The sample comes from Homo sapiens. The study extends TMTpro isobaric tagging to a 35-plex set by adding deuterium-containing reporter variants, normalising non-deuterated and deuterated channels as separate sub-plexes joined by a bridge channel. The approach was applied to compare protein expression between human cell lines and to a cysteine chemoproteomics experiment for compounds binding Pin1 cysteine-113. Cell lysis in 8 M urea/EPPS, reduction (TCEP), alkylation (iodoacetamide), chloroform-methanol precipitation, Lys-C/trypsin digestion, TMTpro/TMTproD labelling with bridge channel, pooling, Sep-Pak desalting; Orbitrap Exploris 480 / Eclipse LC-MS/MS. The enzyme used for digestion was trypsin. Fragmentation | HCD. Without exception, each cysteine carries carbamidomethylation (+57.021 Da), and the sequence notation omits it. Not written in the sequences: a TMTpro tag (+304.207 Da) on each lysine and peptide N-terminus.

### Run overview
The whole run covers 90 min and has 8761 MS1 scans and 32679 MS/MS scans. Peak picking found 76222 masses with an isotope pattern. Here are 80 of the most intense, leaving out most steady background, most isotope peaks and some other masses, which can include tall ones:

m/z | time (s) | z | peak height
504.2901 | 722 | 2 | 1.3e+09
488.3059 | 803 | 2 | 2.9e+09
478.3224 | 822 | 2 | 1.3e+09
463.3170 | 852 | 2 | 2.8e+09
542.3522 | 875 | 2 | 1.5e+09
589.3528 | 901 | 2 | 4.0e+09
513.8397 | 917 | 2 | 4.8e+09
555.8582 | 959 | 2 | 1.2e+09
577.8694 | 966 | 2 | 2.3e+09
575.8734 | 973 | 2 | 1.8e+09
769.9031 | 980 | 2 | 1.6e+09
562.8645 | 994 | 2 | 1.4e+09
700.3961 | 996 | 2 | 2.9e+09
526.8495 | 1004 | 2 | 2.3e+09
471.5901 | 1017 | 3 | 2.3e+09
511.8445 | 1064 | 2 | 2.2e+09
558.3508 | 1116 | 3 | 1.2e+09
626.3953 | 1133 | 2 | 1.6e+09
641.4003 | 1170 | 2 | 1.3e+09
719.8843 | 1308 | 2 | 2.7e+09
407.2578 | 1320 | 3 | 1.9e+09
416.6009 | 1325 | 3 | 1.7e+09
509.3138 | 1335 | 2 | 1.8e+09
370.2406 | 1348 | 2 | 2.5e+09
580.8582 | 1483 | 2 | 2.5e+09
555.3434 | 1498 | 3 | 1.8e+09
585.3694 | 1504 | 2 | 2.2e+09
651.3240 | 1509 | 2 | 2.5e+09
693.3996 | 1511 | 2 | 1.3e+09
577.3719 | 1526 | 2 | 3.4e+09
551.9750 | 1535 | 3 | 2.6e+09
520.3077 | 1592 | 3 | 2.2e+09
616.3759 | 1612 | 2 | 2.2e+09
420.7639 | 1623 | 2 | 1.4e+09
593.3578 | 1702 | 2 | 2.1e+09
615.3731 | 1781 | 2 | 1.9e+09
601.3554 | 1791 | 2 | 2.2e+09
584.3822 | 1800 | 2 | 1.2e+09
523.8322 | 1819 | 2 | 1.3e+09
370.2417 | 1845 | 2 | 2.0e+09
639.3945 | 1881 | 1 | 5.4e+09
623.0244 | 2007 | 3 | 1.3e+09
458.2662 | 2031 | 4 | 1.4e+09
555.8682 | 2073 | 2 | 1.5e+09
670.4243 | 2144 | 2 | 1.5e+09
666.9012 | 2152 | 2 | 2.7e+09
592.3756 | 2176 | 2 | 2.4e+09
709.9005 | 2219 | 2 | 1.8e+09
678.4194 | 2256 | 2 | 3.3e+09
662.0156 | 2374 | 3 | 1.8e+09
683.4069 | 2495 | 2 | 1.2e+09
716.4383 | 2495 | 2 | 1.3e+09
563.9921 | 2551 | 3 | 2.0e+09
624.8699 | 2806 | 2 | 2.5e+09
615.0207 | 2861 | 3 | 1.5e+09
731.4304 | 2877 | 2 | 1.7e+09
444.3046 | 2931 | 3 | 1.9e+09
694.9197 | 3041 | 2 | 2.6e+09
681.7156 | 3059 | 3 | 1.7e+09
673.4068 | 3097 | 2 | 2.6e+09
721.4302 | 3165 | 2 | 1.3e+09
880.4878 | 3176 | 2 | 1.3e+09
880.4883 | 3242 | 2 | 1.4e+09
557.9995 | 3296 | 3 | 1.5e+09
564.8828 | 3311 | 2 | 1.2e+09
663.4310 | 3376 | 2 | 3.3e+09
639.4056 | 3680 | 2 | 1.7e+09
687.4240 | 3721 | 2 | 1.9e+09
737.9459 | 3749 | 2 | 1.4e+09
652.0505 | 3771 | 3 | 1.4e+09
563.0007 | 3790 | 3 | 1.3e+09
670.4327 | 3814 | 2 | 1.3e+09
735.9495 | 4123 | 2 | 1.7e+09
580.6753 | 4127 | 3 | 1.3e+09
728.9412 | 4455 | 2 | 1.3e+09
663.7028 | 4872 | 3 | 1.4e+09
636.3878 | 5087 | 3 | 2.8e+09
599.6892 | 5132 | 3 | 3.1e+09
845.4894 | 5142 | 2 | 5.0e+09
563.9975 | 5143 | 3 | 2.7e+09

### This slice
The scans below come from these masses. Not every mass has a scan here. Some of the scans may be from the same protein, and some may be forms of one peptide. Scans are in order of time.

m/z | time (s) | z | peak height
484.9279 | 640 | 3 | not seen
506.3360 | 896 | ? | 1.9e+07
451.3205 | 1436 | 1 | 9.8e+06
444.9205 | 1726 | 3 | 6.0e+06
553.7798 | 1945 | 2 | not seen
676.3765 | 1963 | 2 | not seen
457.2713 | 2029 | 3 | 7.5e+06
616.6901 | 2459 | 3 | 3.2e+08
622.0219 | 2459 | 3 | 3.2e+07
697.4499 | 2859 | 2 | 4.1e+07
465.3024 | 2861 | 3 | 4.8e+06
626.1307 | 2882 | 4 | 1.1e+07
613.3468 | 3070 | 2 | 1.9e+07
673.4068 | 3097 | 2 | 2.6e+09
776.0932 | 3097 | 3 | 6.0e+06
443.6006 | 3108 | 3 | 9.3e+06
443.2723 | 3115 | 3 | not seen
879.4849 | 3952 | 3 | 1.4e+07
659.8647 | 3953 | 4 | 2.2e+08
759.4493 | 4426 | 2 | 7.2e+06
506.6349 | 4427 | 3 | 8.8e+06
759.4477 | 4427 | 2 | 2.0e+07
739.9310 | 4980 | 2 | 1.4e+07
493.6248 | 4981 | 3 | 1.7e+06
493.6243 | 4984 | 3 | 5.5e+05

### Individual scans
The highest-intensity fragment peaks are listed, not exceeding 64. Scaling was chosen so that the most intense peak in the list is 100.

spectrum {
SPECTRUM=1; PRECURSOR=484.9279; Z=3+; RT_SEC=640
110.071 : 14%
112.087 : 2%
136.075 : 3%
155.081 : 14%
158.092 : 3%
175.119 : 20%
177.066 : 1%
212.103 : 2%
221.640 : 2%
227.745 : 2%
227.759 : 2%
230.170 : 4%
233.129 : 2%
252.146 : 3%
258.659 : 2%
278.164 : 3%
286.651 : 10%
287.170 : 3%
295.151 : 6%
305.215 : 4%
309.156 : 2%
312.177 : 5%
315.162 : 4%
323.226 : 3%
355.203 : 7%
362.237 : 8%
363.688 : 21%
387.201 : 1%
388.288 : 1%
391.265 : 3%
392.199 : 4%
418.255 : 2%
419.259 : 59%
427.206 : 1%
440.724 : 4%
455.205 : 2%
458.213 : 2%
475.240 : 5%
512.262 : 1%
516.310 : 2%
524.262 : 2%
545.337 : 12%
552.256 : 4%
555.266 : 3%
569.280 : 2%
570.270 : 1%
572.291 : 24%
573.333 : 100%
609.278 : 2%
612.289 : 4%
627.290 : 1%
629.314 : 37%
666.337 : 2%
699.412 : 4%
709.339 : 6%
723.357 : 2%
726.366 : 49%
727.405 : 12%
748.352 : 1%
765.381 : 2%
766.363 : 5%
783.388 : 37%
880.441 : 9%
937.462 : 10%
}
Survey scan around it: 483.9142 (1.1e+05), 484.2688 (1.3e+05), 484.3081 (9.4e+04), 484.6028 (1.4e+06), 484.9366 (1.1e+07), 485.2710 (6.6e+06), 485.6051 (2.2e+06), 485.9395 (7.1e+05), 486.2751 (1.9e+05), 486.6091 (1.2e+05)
Candidate peptides:
  GGPGPGPGPYHR (high)
Peak identities:
mz,ion
175.119,y_1
312.177,y_2
475.240,y_3
572.291,y_4
286.651,y_4++
629.314,y_5
315.162,y_5++
726.366,y_6
363.688,y_6++
783.388,y_7
392.199,y_7++
880.441,y_8
440.724,y_8++
937.462,y_9
362.237,b_1
419.259,b_2
516.310,b_3
573.333,b_4
727.405,b_6
158.092,y_1-NH3
295.151,y_2-NH3
458.213,y_3-NH3
555.266,y_4-NH3
612.289,y_5-NH3
709.339,y_6-NH3
766.363,y_7-NH3
391.265,a_2
545.337,a_4
699.412,a_6
155.081,internal-GP
212.103,internal-GPG
309.156,internal-GPGP
455.205,internal-GPYH
552.256,internal-PGPYH
110.071,Imm-H
112.087,Imm-R-NH3
136.075,Imm-Y
305.215,whole tag

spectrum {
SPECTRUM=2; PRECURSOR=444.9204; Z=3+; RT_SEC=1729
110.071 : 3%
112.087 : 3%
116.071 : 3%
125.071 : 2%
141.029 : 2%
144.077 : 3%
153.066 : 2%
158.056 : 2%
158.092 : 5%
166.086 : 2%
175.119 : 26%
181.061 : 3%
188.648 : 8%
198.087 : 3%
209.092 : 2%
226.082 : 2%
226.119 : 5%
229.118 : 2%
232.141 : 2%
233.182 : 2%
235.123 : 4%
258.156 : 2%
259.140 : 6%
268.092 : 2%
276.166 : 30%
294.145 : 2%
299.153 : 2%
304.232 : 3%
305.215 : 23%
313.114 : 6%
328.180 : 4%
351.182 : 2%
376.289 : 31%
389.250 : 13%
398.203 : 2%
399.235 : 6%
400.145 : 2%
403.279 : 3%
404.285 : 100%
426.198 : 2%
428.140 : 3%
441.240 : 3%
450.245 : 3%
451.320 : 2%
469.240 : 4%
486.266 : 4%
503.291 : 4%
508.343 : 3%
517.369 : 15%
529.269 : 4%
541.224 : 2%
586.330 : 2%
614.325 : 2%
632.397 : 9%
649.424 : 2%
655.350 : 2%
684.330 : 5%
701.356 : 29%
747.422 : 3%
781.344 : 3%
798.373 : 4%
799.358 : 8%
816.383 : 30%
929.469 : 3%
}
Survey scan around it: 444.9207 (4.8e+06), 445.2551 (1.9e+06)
Candidate peptides:
  VIDDT(-h2o)NITR (fairly high)
Peak identities:
mz,ion
175.119,y_1
276.166,y_2
389.250,y_3
503.291,y_4
586.330,y_5
701.356,y_6
351.182,y_6++
816.383,y_7
929.469,y_8
404.285,b_1
517.369,b_2
632.397,b_3
747.422,b_4
158.092,y_1-NH3
258.156,y_2-H2O
259.140,y_2-NH3
486.266,y_4-NH3
684.330,y_6-NH3
798.373,y_7-H2O
799.358,y_7-NH3
376.289,a_1
198.087,internal-T(-h2o)N
229.118,internal-ID
313.114,internal-DT(-h2o)N
426.198,internal-DT(-h2o)NI
428.140,internal-DDT(-h2o)N
112.087,Imm-R-NH3
305.215,whole tag

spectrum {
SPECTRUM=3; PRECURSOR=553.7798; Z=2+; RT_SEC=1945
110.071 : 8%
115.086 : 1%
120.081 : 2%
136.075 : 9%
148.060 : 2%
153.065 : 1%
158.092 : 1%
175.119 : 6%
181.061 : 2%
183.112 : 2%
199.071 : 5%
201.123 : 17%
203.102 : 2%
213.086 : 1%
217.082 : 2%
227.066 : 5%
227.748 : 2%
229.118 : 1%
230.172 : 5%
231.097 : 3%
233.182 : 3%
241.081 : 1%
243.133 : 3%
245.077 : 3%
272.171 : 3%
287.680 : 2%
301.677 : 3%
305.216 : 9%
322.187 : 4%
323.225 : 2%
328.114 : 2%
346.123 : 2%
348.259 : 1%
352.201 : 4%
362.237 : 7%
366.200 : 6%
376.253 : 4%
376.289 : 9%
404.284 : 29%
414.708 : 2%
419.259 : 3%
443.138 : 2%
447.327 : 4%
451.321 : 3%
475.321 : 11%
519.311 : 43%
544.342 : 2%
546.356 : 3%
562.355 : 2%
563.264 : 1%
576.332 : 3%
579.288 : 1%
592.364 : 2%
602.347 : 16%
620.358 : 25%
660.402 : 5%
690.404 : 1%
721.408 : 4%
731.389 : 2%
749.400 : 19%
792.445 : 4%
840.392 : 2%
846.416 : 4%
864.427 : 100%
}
Candidate peptides: no peptide assigned

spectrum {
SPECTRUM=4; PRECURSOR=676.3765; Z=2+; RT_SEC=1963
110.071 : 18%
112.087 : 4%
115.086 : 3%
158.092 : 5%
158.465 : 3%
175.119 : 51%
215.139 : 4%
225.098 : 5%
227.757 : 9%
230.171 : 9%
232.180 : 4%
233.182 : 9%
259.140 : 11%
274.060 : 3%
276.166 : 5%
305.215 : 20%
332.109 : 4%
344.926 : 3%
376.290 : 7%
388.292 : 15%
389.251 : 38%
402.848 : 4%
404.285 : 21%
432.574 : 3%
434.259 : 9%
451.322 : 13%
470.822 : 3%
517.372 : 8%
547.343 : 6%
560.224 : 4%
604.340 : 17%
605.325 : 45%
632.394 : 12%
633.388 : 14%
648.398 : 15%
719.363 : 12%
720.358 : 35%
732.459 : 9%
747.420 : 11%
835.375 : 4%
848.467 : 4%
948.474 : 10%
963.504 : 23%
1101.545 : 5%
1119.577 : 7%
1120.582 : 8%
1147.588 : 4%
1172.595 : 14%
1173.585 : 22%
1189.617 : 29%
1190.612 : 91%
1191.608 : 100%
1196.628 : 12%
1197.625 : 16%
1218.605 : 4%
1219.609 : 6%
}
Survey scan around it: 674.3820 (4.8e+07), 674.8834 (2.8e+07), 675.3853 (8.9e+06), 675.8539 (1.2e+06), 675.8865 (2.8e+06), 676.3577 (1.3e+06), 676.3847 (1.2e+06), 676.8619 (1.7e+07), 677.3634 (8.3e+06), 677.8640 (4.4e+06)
Relative to scan 2, this peptide measures about 19.00 Da heavier. The peaks in common include that scan's b_1, b_2, b_3, b_4, y_1, y_2 and y_3. Moved by the same mass: that scan's y_5 to 605.325, y_6 to 720.358, y_7 to 835.375, y_8 to 948.474.
Candidate peptides:
  VIDDTN(deam)ITR (high)
Peak identities:
mz,ion
175.119,y_1
276.166,y_2
389.251,y_3
605.325,y_5
720.358,y_6
835.375,y_7
948.474,y_8
404.285,b_1
517.372,b_2
632.394,b_3
747.420,b_4
848.467,b_5
963.504,b_6
158.092,y_1-NH3
259.140,y_2-NH3
376.290,a_1
332.109,internal-DDT
112.087,Imm-R-NH3
305.215,whole tag

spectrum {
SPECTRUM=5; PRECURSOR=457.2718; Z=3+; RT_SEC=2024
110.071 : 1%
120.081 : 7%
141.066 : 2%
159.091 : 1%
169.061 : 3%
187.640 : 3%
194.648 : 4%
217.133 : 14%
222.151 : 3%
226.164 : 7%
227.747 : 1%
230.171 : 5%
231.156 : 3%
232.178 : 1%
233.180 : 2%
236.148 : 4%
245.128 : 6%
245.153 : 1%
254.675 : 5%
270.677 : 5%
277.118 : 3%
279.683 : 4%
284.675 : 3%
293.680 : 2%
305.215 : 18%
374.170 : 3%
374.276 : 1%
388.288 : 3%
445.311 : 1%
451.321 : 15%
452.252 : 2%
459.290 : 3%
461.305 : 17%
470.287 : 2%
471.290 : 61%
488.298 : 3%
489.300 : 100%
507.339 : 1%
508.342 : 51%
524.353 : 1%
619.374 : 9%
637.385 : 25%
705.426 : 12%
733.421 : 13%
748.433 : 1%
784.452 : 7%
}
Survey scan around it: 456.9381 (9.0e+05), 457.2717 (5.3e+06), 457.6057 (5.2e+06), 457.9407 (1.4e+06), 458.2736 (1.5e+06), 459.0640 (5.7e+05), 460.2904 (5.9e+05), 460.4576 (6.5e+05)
Candidate peptides:
  PSPFEGK (high)
Peak identities:
mz,ion
451.321,y_1
226.164,y_1++
508.342,y_2
254.675,y_2++
637.385,y_3
784.452,y_4
489.300,b_2
733.421,b_4
619.374,y_3-H2O
471.290,b_2-H2O
374.276,a_1
461.305,a_2
705.426,a_4
217.133,internal-PF-CO
245.128,internal-PF
277.118,internal-FE
374.170,internal-PFE
120.081,Imm-F
305.215,whole tag

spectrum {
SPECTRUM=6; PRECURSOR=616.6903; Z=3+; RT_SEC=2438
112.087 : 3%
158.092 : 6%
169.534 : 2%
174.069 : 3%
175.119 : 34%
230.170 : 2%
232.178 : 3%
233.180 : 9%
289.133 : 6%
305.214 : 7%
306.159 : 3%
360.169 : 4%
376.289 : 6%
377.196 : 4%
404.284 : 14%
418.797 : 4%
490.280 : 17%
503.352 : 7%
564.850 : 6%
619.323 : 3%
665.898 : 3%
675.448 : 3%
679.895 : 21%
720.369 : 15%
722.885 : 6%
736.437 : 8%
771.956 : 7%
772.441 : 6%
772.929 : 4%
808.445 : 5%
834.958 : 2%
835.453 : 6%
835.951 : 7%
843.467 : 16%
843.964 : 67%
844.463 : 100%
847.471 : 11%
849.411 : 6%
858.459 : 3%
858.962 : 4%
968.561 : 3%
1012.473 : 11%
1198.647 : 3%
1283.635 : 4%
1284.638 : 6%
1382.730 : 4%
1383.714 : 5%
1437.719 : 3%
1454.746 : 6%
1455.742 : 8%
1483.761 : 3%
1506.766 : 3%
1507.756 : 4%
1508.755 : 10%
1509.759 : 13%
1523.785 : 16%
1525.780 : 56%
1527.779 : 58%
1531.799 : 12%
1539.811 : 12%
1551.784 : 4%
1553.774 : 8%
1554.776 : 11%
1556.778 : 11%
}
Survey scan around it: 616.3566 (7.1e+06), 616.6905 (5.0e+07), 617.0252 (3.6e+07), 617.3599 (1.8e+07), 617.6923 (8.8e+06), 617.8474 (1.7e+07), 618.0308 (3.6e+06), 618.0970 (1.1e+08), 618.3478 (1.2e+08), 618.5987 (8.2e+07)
Candidate peptides:
  VKYETELAMR (high)
Peak identities:
mz,ion
175.119,y_1
306.159,y_2
377.196,y_3
490.280,y_4
619.323,y_5
720.369,y_6
849.411,y_7
1012.473,y_8
722.885,y_9++
404.284,b_1
418.797,b_2++
564.850,b_4++
679.895,b_6++
736.437,b_7++
771.956,b_8++
158.092,y_1-NH3
289.133,y_2-NH3
360.169,y_3-NH3
376.289,a_1
112.087,Imm-R-NH3
305.214,whole tag

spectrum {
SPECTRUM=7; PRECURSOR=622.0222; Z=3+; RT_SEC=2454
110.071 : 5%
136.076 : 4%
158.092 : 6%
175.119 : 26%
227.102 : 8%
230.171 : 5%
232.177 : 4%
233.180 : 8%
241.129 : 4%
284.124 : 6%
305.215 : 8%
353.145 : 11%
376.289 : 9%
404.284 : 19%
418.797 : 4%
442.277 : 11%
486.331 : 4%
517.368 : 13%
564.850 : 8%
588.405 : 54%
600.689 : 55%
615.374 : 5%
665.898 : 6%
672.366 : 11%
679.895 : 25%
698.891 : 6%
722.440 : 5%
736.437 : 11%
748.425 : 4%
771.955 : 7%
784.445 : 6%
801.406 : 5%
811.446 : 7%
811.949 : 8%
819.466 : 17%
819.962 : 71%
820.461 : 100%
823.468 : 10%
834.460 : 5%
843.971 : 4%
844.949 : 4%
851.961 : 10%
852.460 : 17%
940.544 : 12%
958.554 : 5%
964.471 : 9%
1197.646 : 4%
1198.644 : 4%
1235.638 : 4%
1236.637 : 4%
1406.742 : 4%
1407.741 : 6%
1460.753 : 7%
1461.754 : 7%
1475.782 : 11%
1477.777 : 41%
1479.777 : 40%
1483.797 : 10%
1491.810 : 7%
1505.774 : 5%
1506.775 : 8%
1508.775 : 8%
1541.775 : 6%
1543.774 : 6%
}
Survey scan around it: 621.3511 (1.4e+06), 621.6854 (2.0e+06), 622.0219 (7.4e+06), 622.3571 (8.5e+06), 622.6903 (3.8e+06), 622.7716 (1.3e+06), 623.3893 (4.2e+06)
Compared with scan 6, the neutral mass is about 16.00 Da heavier. Shared peaks include scan 6's b_1, b_2++, b_4++, b_6++, b_7++, b_8++ and y_1.
Candidate peptides:
  VKYETELAM(ox)R (high)
Peak identities:
mz,ion
175.119,y_1
404.284,b_1
418.797,b_2++
564.850,b_4++
615.374,b_5++
679.895,b_6++
736.437,b_7++
771.955,b_8++
158.092,y_1-NH3
442.277,y_4-CH4SO
672.366,y_6-CH4SO
801.406,y_7-CH4SO
964.471,y_8-CH4SO
376.289,a_1
600.689,p-CH4SO+++
136.076,Imm-Y
305.215,whole tag

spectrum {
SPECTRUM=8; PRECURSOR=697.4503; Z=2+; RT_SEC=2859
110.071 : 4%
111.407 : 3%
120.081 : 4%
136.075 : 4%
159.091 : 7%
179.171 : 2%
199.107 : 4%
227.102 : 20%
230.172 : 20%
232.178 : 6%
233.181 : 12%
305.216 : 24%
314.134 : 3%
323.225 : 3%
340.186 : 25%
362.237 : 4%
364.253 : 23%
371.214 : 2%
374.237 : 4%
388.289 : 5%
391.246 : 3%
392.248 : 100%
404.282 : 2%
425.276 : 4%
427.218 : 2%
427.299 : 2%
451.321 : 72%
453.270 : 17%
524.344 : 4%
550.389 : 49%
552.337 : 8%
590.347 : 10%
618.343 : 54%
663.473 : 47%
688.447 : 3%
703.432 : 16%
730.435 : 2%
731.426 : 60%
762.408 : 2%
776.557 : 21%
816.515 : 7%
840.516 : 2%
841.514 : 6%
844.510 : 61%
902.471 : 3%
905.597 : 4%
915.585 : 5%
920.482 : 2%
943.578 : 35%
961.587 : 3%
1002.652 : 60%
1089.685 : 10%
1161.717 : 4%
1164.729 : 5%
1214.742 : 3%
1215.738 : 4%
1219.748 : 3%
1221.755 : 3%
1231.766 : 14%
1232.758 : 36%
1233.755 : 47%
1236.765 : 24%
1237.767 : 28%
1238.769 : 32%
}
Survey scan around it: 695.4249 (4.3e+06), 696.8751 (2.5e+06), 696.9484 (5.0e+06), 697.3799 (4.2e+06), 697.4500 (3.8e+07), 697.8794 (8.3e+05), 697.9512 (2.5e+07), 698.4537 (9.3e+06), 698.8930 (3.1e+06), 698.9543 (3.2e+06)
Candidate peptides:
  SPEILVK (high)
Peak identities:
mz,ion
451.321,y_1
550.389,y_2
663.473,y_3
776.557,y_4
905.597,y_5
1002.652,y_6
392.248,b_1
618.343,b_3
731.426,b_4
844.510,b_5
943.578,b_6
364.253,a_1
590.347,a_3
703.432,a_4
816.515,a_5
915.585,a_6
688.447,p-H2O++
199.107,internal-PE-CO
227.102,internal-PE
340.186,internal-PEI
453.270,internal-PEIL
552.337,internal-PEILV
305.216,whole tag

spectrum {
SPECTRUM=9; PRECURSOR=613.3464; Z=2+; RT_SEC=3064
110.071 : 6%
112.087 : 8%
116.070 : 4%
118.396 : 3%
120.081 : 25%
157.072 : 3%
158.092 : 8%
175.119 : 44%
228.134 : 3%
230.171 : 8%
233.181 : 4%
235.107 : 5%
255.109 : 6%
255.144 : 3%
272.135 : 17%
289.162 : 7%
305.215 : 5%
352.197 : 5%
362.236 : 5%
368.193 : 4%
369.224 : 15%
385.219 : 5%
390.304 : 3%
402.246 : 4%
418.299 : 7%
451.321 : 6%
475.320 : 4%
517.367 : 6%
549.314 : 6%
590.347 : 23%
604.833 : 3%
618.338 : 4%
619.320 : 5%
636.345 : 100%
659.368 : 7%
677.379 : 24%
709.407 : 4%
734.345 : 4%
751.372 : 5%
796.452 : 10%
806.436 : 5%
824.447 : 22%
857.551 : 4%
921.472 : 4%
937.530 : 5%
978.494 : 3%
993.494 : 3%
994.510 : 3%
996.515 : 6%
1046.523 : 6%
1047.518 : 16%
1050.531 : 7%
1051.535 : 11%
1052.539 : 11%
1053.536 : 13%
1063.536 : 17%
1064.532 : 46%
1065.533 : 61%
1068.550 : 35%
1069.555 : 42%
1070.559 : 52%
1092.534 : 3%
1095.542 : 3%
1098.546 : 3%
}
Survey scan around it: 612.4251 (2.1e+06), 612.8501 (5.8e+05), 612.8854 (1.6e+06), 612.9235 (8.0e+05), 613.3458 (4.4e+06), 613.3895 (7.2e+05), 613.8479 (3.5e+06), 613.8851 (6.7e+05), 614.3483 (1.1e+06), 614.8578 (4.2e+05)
Candidate peptides:
  GLDSFLNR (high)
Peak identities:
mz,ion
175.119,y_1
289.162,y_2
402.246,y_3
549.314,y_4
636.345,y_5
751.372,y_6
362.236,b_1
475.320,b_2
590.347,b_3
677.379,b_4
824.447,b_5
937.530,b_6
158.092,y_1-NH3
272.135,y_2-NH3
385.219,y_3-NH3
618.338,y_5-H2O
619.320,y_5-NH3
734.345,y_6-NH3
659.368,b_4-H2O
806.436,b_5-H2O
796.452,a_5
604.833,p-NH3++
228.134,internal-LN
235.107,internal-SF
112.087,Imm-R-NH3
120.081,Imm-F
305.215,whole tag

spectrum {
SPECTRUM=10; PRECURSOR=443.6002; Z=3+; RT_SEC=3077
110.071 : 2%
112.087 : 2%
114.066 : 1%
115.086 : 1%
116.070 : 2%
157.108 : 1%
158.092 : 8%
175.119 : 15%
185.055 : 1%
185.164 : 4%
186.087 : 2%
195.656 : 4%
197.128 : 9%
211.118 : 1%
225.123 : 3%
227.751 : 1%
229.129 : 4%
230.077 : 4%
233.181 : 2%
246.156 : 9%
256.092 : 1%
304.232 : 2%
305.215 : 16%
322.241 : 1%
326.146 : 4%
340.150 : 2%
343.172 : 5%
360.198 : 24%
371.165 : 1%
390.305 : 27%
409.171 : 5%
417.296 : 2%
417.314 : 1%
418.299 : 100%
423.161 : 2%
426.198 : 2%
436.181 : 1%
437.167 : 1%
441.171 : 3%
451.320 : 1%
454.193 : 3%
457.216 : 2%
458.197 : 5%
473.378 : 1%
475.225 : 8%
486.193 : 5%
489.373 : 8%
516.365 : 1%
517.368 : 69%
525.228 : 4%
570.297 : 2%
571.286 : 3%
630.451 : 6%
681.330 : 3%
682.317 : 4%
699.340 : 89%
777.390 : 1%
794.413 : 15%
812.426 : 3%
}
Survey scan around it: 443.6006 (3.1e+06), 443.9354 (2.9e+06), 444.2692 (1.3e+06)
Candidate peptides: no peptide assigned

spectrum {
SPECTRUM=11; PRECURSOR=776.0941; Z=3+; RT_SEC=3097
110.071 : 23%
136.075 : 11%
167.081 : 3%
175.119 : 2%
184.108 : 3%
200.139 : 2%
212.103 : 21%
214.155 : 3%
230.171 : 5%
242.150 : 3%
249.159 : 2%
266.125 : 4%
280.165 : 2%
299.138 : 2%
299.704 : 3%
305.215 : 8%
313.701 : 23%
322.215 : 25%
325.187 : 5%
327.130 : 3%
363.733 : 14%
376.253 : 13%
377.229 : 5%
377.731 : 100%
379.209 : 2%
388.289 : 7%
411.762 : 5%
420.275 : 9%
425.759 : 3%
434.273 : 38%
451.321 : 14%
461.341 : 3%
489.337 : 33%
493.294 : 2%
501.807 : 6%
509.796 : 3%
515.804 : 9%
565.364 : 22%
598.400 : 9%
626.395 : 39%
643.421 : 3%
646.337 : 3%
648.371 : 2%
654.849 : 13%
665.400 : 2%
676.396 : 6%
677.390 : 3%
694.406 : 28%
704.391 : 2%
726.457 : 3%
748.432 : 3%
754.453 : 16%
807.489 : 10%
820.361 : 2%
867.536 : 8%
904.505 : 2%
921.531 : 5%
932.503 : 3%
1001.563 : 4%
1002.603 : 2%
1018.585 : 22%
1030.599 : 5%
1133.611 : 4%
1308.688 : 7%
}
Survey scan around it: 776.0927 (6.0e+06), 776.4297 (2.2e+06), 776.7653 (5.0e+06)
Candidate peptides:
  ALHQLYYDPNIENK (high)
Peak identities:
mz,ion
451.321,y_1
565.364,y_2
694.406,y_3
807.489,y_4
921.531,y_5
1018.585,y_6
509.796,y_6++
1133.611,y_7
376.253,b_1
489.337,b_2
626.395,b_3
313.701,b_3++
754.453,b_4
377.731,b_4++
867.536,b_5
434.273,b_5++
1030.599,b_6
515.804,b_6++
1308.688,b_8
654.849,b_8++
676.396,y_3-H2O
904.505,y_5-NH3
1001.563,y_6-NH3
425.759,b_5-NH3++
646.337,b_8-NH3++
461.341,a_2
598.400,a_3
726.457,a_4
1002.603,a_6
184.108,internal-PN-CO
212.103,internal-PN
214.155,internal-QL-CO
242.150,internal-QL
266.125,internal-HQ
325.187,internal-PNI
327.130,internal-DPN
379.209,internal-LHQ
110.071,Imm-H
136.075,Imm-Y
305.215,whole tag

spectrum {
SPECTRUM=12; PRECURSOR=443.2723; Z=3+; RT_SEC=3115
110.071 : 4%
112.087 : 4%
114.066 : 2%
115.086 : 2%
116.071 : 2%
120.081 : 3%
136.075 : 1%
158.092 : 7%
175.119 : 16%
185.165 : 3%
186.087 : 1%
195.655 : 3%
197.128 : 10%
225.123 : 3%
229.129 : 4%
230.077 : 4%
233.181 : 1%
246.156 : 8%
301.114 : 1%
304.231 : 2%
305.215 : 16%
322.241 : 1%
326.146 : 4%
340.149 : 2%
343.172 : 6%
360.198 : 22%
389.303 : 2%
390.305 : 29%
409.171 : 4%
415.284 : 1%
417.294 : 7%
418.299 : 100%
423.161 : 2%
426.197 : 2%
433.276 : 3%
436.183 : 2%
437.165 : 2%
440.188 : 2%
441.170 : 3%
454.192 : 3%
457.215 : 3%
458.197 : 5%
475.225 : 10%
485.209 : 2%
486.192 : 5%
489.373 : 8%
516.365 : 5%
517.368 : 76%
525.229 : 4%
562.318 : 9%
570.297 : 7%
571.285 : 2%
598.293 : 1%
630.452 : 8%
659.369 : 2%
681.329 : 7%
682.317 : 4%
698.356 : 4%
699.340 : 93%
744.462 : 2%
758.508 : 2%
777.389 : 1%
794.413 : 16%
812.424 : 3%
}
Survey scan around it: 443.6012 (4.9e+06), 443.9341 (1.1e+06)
Candidate peptides:
  IVLQID(-h2o)NAR (medium)
Peak identities:
mz,ion
175.119,y_1
246.156,y_2
360.198,y_3
457.215,y_4
570.297,y_5
698.356,y_6
418.299,b_1
517.368,b_2
630.452,b_3
758.508,b_4
158.092,y_1-NH3
229.129,y_2-NH3
343.172,y_3-NH3
440.188,y_4-NH3
681.329,y_6-NH3
794.413,y_7-NH3
390.305,a_1
489.373,a_2
186.087,internal-NA
112.087,Imm-R-NH3
305.215,whole tag

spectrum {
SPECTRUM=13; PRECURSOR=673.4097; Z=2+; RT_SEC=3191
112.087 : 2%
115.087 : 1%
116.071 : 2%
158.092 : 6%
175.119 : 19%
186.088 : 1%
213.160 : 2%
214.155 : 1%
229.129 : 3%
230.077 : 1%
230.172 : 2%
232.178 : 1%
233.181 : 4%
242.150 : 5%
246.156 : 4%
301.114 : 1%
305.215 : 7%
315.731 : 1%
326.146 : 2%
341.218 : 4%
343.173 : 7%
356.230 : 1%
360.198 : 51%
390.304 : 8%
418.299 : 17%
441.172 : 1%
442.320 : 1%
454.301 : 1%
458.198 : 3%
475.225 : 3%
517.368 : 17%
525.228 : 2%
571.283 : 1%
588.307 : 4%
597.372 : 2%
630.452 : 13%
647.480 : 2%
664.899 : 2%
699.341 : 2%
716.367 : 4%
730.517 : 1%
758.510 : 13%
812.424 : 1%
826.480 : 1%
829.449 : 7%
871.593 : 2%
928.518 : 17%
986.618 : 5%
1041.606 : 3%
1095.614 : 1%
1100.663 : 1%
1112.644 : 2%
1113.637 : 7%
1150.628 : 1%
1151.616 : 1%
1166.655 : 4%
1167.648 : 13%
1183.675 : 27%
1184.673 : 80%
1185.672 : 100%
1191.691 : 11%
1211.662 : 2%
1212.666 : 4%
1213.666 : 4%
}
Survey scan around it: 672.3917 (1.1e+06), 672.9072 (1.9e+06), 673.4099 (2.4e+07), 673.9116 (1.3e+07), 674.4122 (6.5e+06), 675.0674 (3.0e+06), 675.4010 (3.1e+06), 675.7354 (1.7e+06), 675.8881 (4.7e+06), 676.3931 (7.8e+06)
Candidate peptides:
  IVLQIDNAR (high)
Peak identities:
mz,ion
175.119,y_1
246.156,y_2
360.198,y_3
475.225,y_4
588.307,y_5
716.367,y_6
829.449,y_7
928.518,y_8
418.299,b_1
517.368,b_2
630.452,b_3
758.510,b_4
871.593,b_5
986.618,b_6
1100.663,b_7
158.092,y_1-NH3
229.129,y_2-NH3
343.173,y_3-NH3
458.198,y_4-NH3
571.283,y_5-NH3
699.341,y_6-NH3
812.424,y_7-NH3
390.304,a_1
730.517,a_4
664.899,p-NH3++
186.088,internal-NA
213.160,internal-VL
214.155,internal-LQ-CO
230.077,internal-DN
242.150,internal-LQ
301.114,internal-DNA
341.218,internal-VLQ
454.301,internal-VLQI
112.087,Imm-R-NH3
305.215,whole tag

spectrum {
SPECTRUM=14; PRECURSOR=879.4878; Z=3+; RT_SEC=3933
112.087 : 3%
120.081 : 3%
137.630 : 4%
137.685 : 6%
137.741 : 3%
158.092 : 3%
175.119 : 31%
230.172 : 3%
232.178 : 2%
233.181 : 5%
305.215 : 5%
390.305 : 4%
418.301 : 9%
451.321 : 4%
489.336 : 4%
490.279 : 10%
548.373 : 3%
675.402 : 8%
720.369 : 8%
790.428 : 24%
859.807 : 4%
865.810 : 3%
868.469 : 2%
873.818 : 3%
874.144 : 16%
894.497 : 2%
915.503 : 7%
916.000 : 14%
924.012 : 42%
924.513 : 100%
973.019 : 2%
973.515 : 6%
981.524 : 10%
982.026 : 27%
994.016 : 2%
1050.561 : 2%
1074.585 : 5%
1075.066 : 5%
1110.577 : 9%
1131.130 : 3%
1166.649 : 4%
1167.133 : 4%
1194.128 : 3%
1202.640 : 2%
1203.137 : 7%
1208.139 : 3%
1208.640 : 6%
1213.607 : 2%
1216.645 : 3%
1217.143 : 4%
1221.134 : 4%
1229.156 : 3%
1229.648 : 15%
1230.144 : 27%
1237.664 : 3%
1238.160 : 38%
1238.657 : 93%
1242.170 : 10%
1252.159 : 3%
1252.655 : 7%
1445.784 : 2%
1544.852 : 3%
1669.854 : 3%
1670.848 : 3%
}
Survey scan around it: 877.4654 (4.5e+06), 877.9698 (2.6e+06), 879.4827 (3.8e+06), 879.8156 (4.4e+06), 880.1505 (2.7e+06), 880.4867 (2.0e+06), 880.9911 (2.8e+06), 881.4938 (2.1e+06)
Compared with scan 6, this peptide measures about 788.39 Da heavier. Shared peaks include that scan's y_1, y_4 and y_6.
Candidate peptides:
  LAADDFRVKYETELAMR (fairly high)
Peak identities:
mz,ion
175.119,y_1
490.279,y_4
720.369,y_6
924.012,y_12++
981.524,y_13++
418.301,b_1
489.336,b_2
675.402,b_4
790.428,b_5
158.092,y_1-NH3
915.503,y_12-NH3++
973.019,y_13-NH3++
390.305,a_1
873.818,p-NH3+++
112.087,Imm-R-NH3
120.081,Imm-F
305.215,whole tag
916.000,y_12-NH3++ isotope

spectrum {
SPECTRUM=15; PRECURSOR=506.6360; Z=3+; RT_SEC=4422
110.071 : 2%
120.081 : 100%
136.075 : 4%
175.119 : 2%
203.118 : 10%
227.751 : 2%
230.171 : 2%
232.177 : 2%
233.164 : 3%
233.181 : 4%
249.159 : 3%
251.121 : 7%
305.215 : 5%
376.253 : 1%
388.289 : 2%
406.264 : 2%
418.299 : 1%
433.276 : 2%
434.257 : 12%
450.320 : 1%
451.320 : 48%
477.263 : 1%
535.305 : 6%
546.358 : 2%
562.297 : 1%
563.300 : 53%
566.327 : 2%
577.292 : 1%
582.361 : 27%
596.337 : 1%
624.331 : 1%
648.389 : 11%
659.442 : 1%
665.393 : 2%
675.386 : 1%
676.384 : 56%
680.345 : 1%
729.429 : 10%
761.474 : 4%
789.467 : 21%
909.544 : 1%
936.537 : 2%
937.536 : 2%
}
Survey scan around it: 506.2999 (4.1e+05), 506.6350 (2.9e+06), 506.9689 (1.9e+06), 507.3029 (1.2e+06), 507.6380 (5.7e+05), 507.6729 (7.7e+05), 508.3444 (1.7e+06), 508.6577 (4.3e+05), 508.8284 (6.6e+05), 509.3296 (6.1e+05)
Candidate peptides:
  EELLFMK (high)
Peak identities:
mz,ion
451.320,y_1
582.361,y_2
729.429,y_3
434.257,b_1
563.300,b_2
676.384,b_3
789.467,b_4
936.537,b_5
406.264,a_1
535.305,a_2
648.389,a_3
761.474,a_4
120.081,Imm-F
305.215,whole tag
937.536,b_5 isotope

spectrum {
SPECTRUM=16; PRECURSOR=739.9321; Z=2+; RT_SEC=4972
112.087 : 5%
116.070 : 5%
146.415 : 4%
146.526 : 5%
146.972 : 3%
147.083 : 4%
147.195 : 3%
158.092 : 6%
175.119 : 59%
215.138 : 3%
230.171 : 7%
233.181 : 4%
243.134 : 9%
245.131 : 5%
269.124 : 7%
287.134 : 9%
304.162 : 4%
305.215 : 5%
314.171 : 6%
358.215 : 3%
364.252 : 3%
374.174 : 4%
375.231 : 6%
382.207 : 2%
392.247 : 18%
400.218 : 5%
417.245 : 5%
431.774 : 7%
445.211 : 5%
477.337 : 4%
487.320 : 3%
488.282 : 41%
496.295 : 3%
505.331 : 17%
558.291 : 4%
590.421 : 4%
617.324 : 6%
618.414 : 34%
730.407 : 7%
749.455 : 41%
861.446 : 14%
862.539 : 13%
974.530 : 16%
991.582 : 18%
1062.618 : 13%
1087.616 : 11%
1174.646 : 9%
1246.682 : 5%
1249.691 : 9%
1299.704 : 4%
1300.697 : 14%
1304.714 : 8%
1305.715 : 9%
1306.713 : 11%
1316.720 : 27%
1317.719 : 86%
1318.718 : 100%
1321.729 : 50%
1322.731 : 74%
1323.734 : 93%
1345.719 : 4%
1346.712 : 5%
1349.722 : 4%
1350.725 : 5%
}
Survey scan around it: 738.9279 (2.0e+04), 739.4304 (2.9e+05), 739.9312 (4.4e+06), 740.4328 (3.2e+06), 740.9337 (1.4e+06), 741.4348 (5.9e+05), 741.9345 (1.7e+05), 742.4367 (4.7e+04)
Candidate peptides:
  SIIMLEALER (high)
Peak identities:
mz,ion
175.119,y_1
304.162,y_2
417.245,y_3
488.282,y_4
617.324,y_5
730.407,y_6
861.446,y_7
974.530,y_8
1087.616,y_9
392.247,b_1
505.331,b_2
618.414,b_3
749.455,b_4
862.539,b_5
991.582,b_6
1062.618,b_7
158.092,y_1-NH3
287.134,y_2-NH3
400.218,y_3-NH3
487.320,b_2-H2O
364.252,a_1
477.337,a_2
590.421,a_3
314.171,internal-LEA
358.215,internal-IIM
374.174,internal-MLE
445.211,internal-MLEA
112.087,Imm-R-NH3
305.215,whole tag

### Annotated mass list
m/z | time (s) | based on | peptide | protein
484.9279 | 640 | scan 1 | GGPGPGPGPYHR | PPP1R10
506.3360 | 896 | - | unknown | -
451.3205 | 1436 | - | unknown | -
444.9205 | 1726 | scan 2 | VIDDT(-h2o)NITR | KRT18 (or a close relative)
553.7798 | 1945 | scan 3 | unknown | -
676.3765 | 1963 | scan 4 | VIDDTN(deam)ITR | KRT18 (or a close relative)
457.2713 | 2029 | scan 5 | PSPFEGK | PPP1R10
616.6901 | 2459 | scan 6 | VKYETELAMR | KRT18 (or a close relative)
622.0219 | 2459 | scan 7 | VKYETELAM(ox)R | KRT18 (or a close relative)
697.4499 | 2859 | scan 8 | SPEILVK | PPP1R10
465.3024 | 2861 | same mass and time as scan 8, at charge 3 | SPEILVK | PPP1R10
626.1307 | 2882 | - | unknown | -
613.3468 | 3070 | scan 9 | GLDSFLNR | PPP1R10
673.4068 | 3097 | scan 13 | IVLQIDNAR | KRT18 (or a close relative)
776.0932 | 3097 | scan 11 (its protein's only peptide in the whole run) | ALHQLYYDPNIENK | IPO13 (rests on one peptide)
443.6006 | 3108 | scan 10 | unknown | -
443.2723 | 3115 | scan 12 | IVLQID(-h2o)NAR (uncertain) | KRT18 (or a close relative), if the peptide is right
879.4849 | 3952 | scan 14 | LAADDFRVKYETELAMR | KRT18 (or a close relative)
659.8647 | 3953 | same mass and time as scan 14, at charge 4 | LAADDFRVKYETELAMR | KRT18 (or a close relative)
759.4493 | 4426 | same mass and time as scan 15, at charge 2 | EELLFMK | KRT18 (or a close relative)
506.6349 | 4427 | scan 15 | EELLFMK | KRT18 (or a close relative)
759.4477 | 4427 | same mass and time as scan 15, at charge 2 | EELLFMK | KRT18 (or a close relative)
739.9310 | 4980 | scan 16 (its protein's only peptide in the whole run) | SIIMLEALER | SNRPGP15 (or a close relative) (rests on one peptide)
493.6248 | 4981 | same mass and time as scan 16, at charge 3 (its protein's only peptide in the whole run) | SIIMLEALER | SNRPGP15 (or a close relative) (rests on one peptide)
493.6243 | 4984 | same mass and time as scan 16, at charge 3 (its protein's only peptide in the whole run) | SIIMLEALER | SNRPGP15 (or a close relative) (rests on one peptide)

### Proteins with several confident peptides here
- Scans 1, 5, 8 and 9: 4 peptides of Serine/threonine-protein phosphatase 1 regulatory subunit 10 (PPP1R10, Q96QC0). These scans cover residues 14-21, 59-65, 319-325 and 694-705 of its 940 residues.
- Scans 2, 4, 6, 7, 13, 14 and 15: 5 peptides of Keratin, type I cytoskeletal 18 (KRT18, P05783). These scans cover residues 150-175, 188-196 and 208-214 of its 430 residues. 1 of the peptides could also come from a close relative. Scan 12 may belong here too.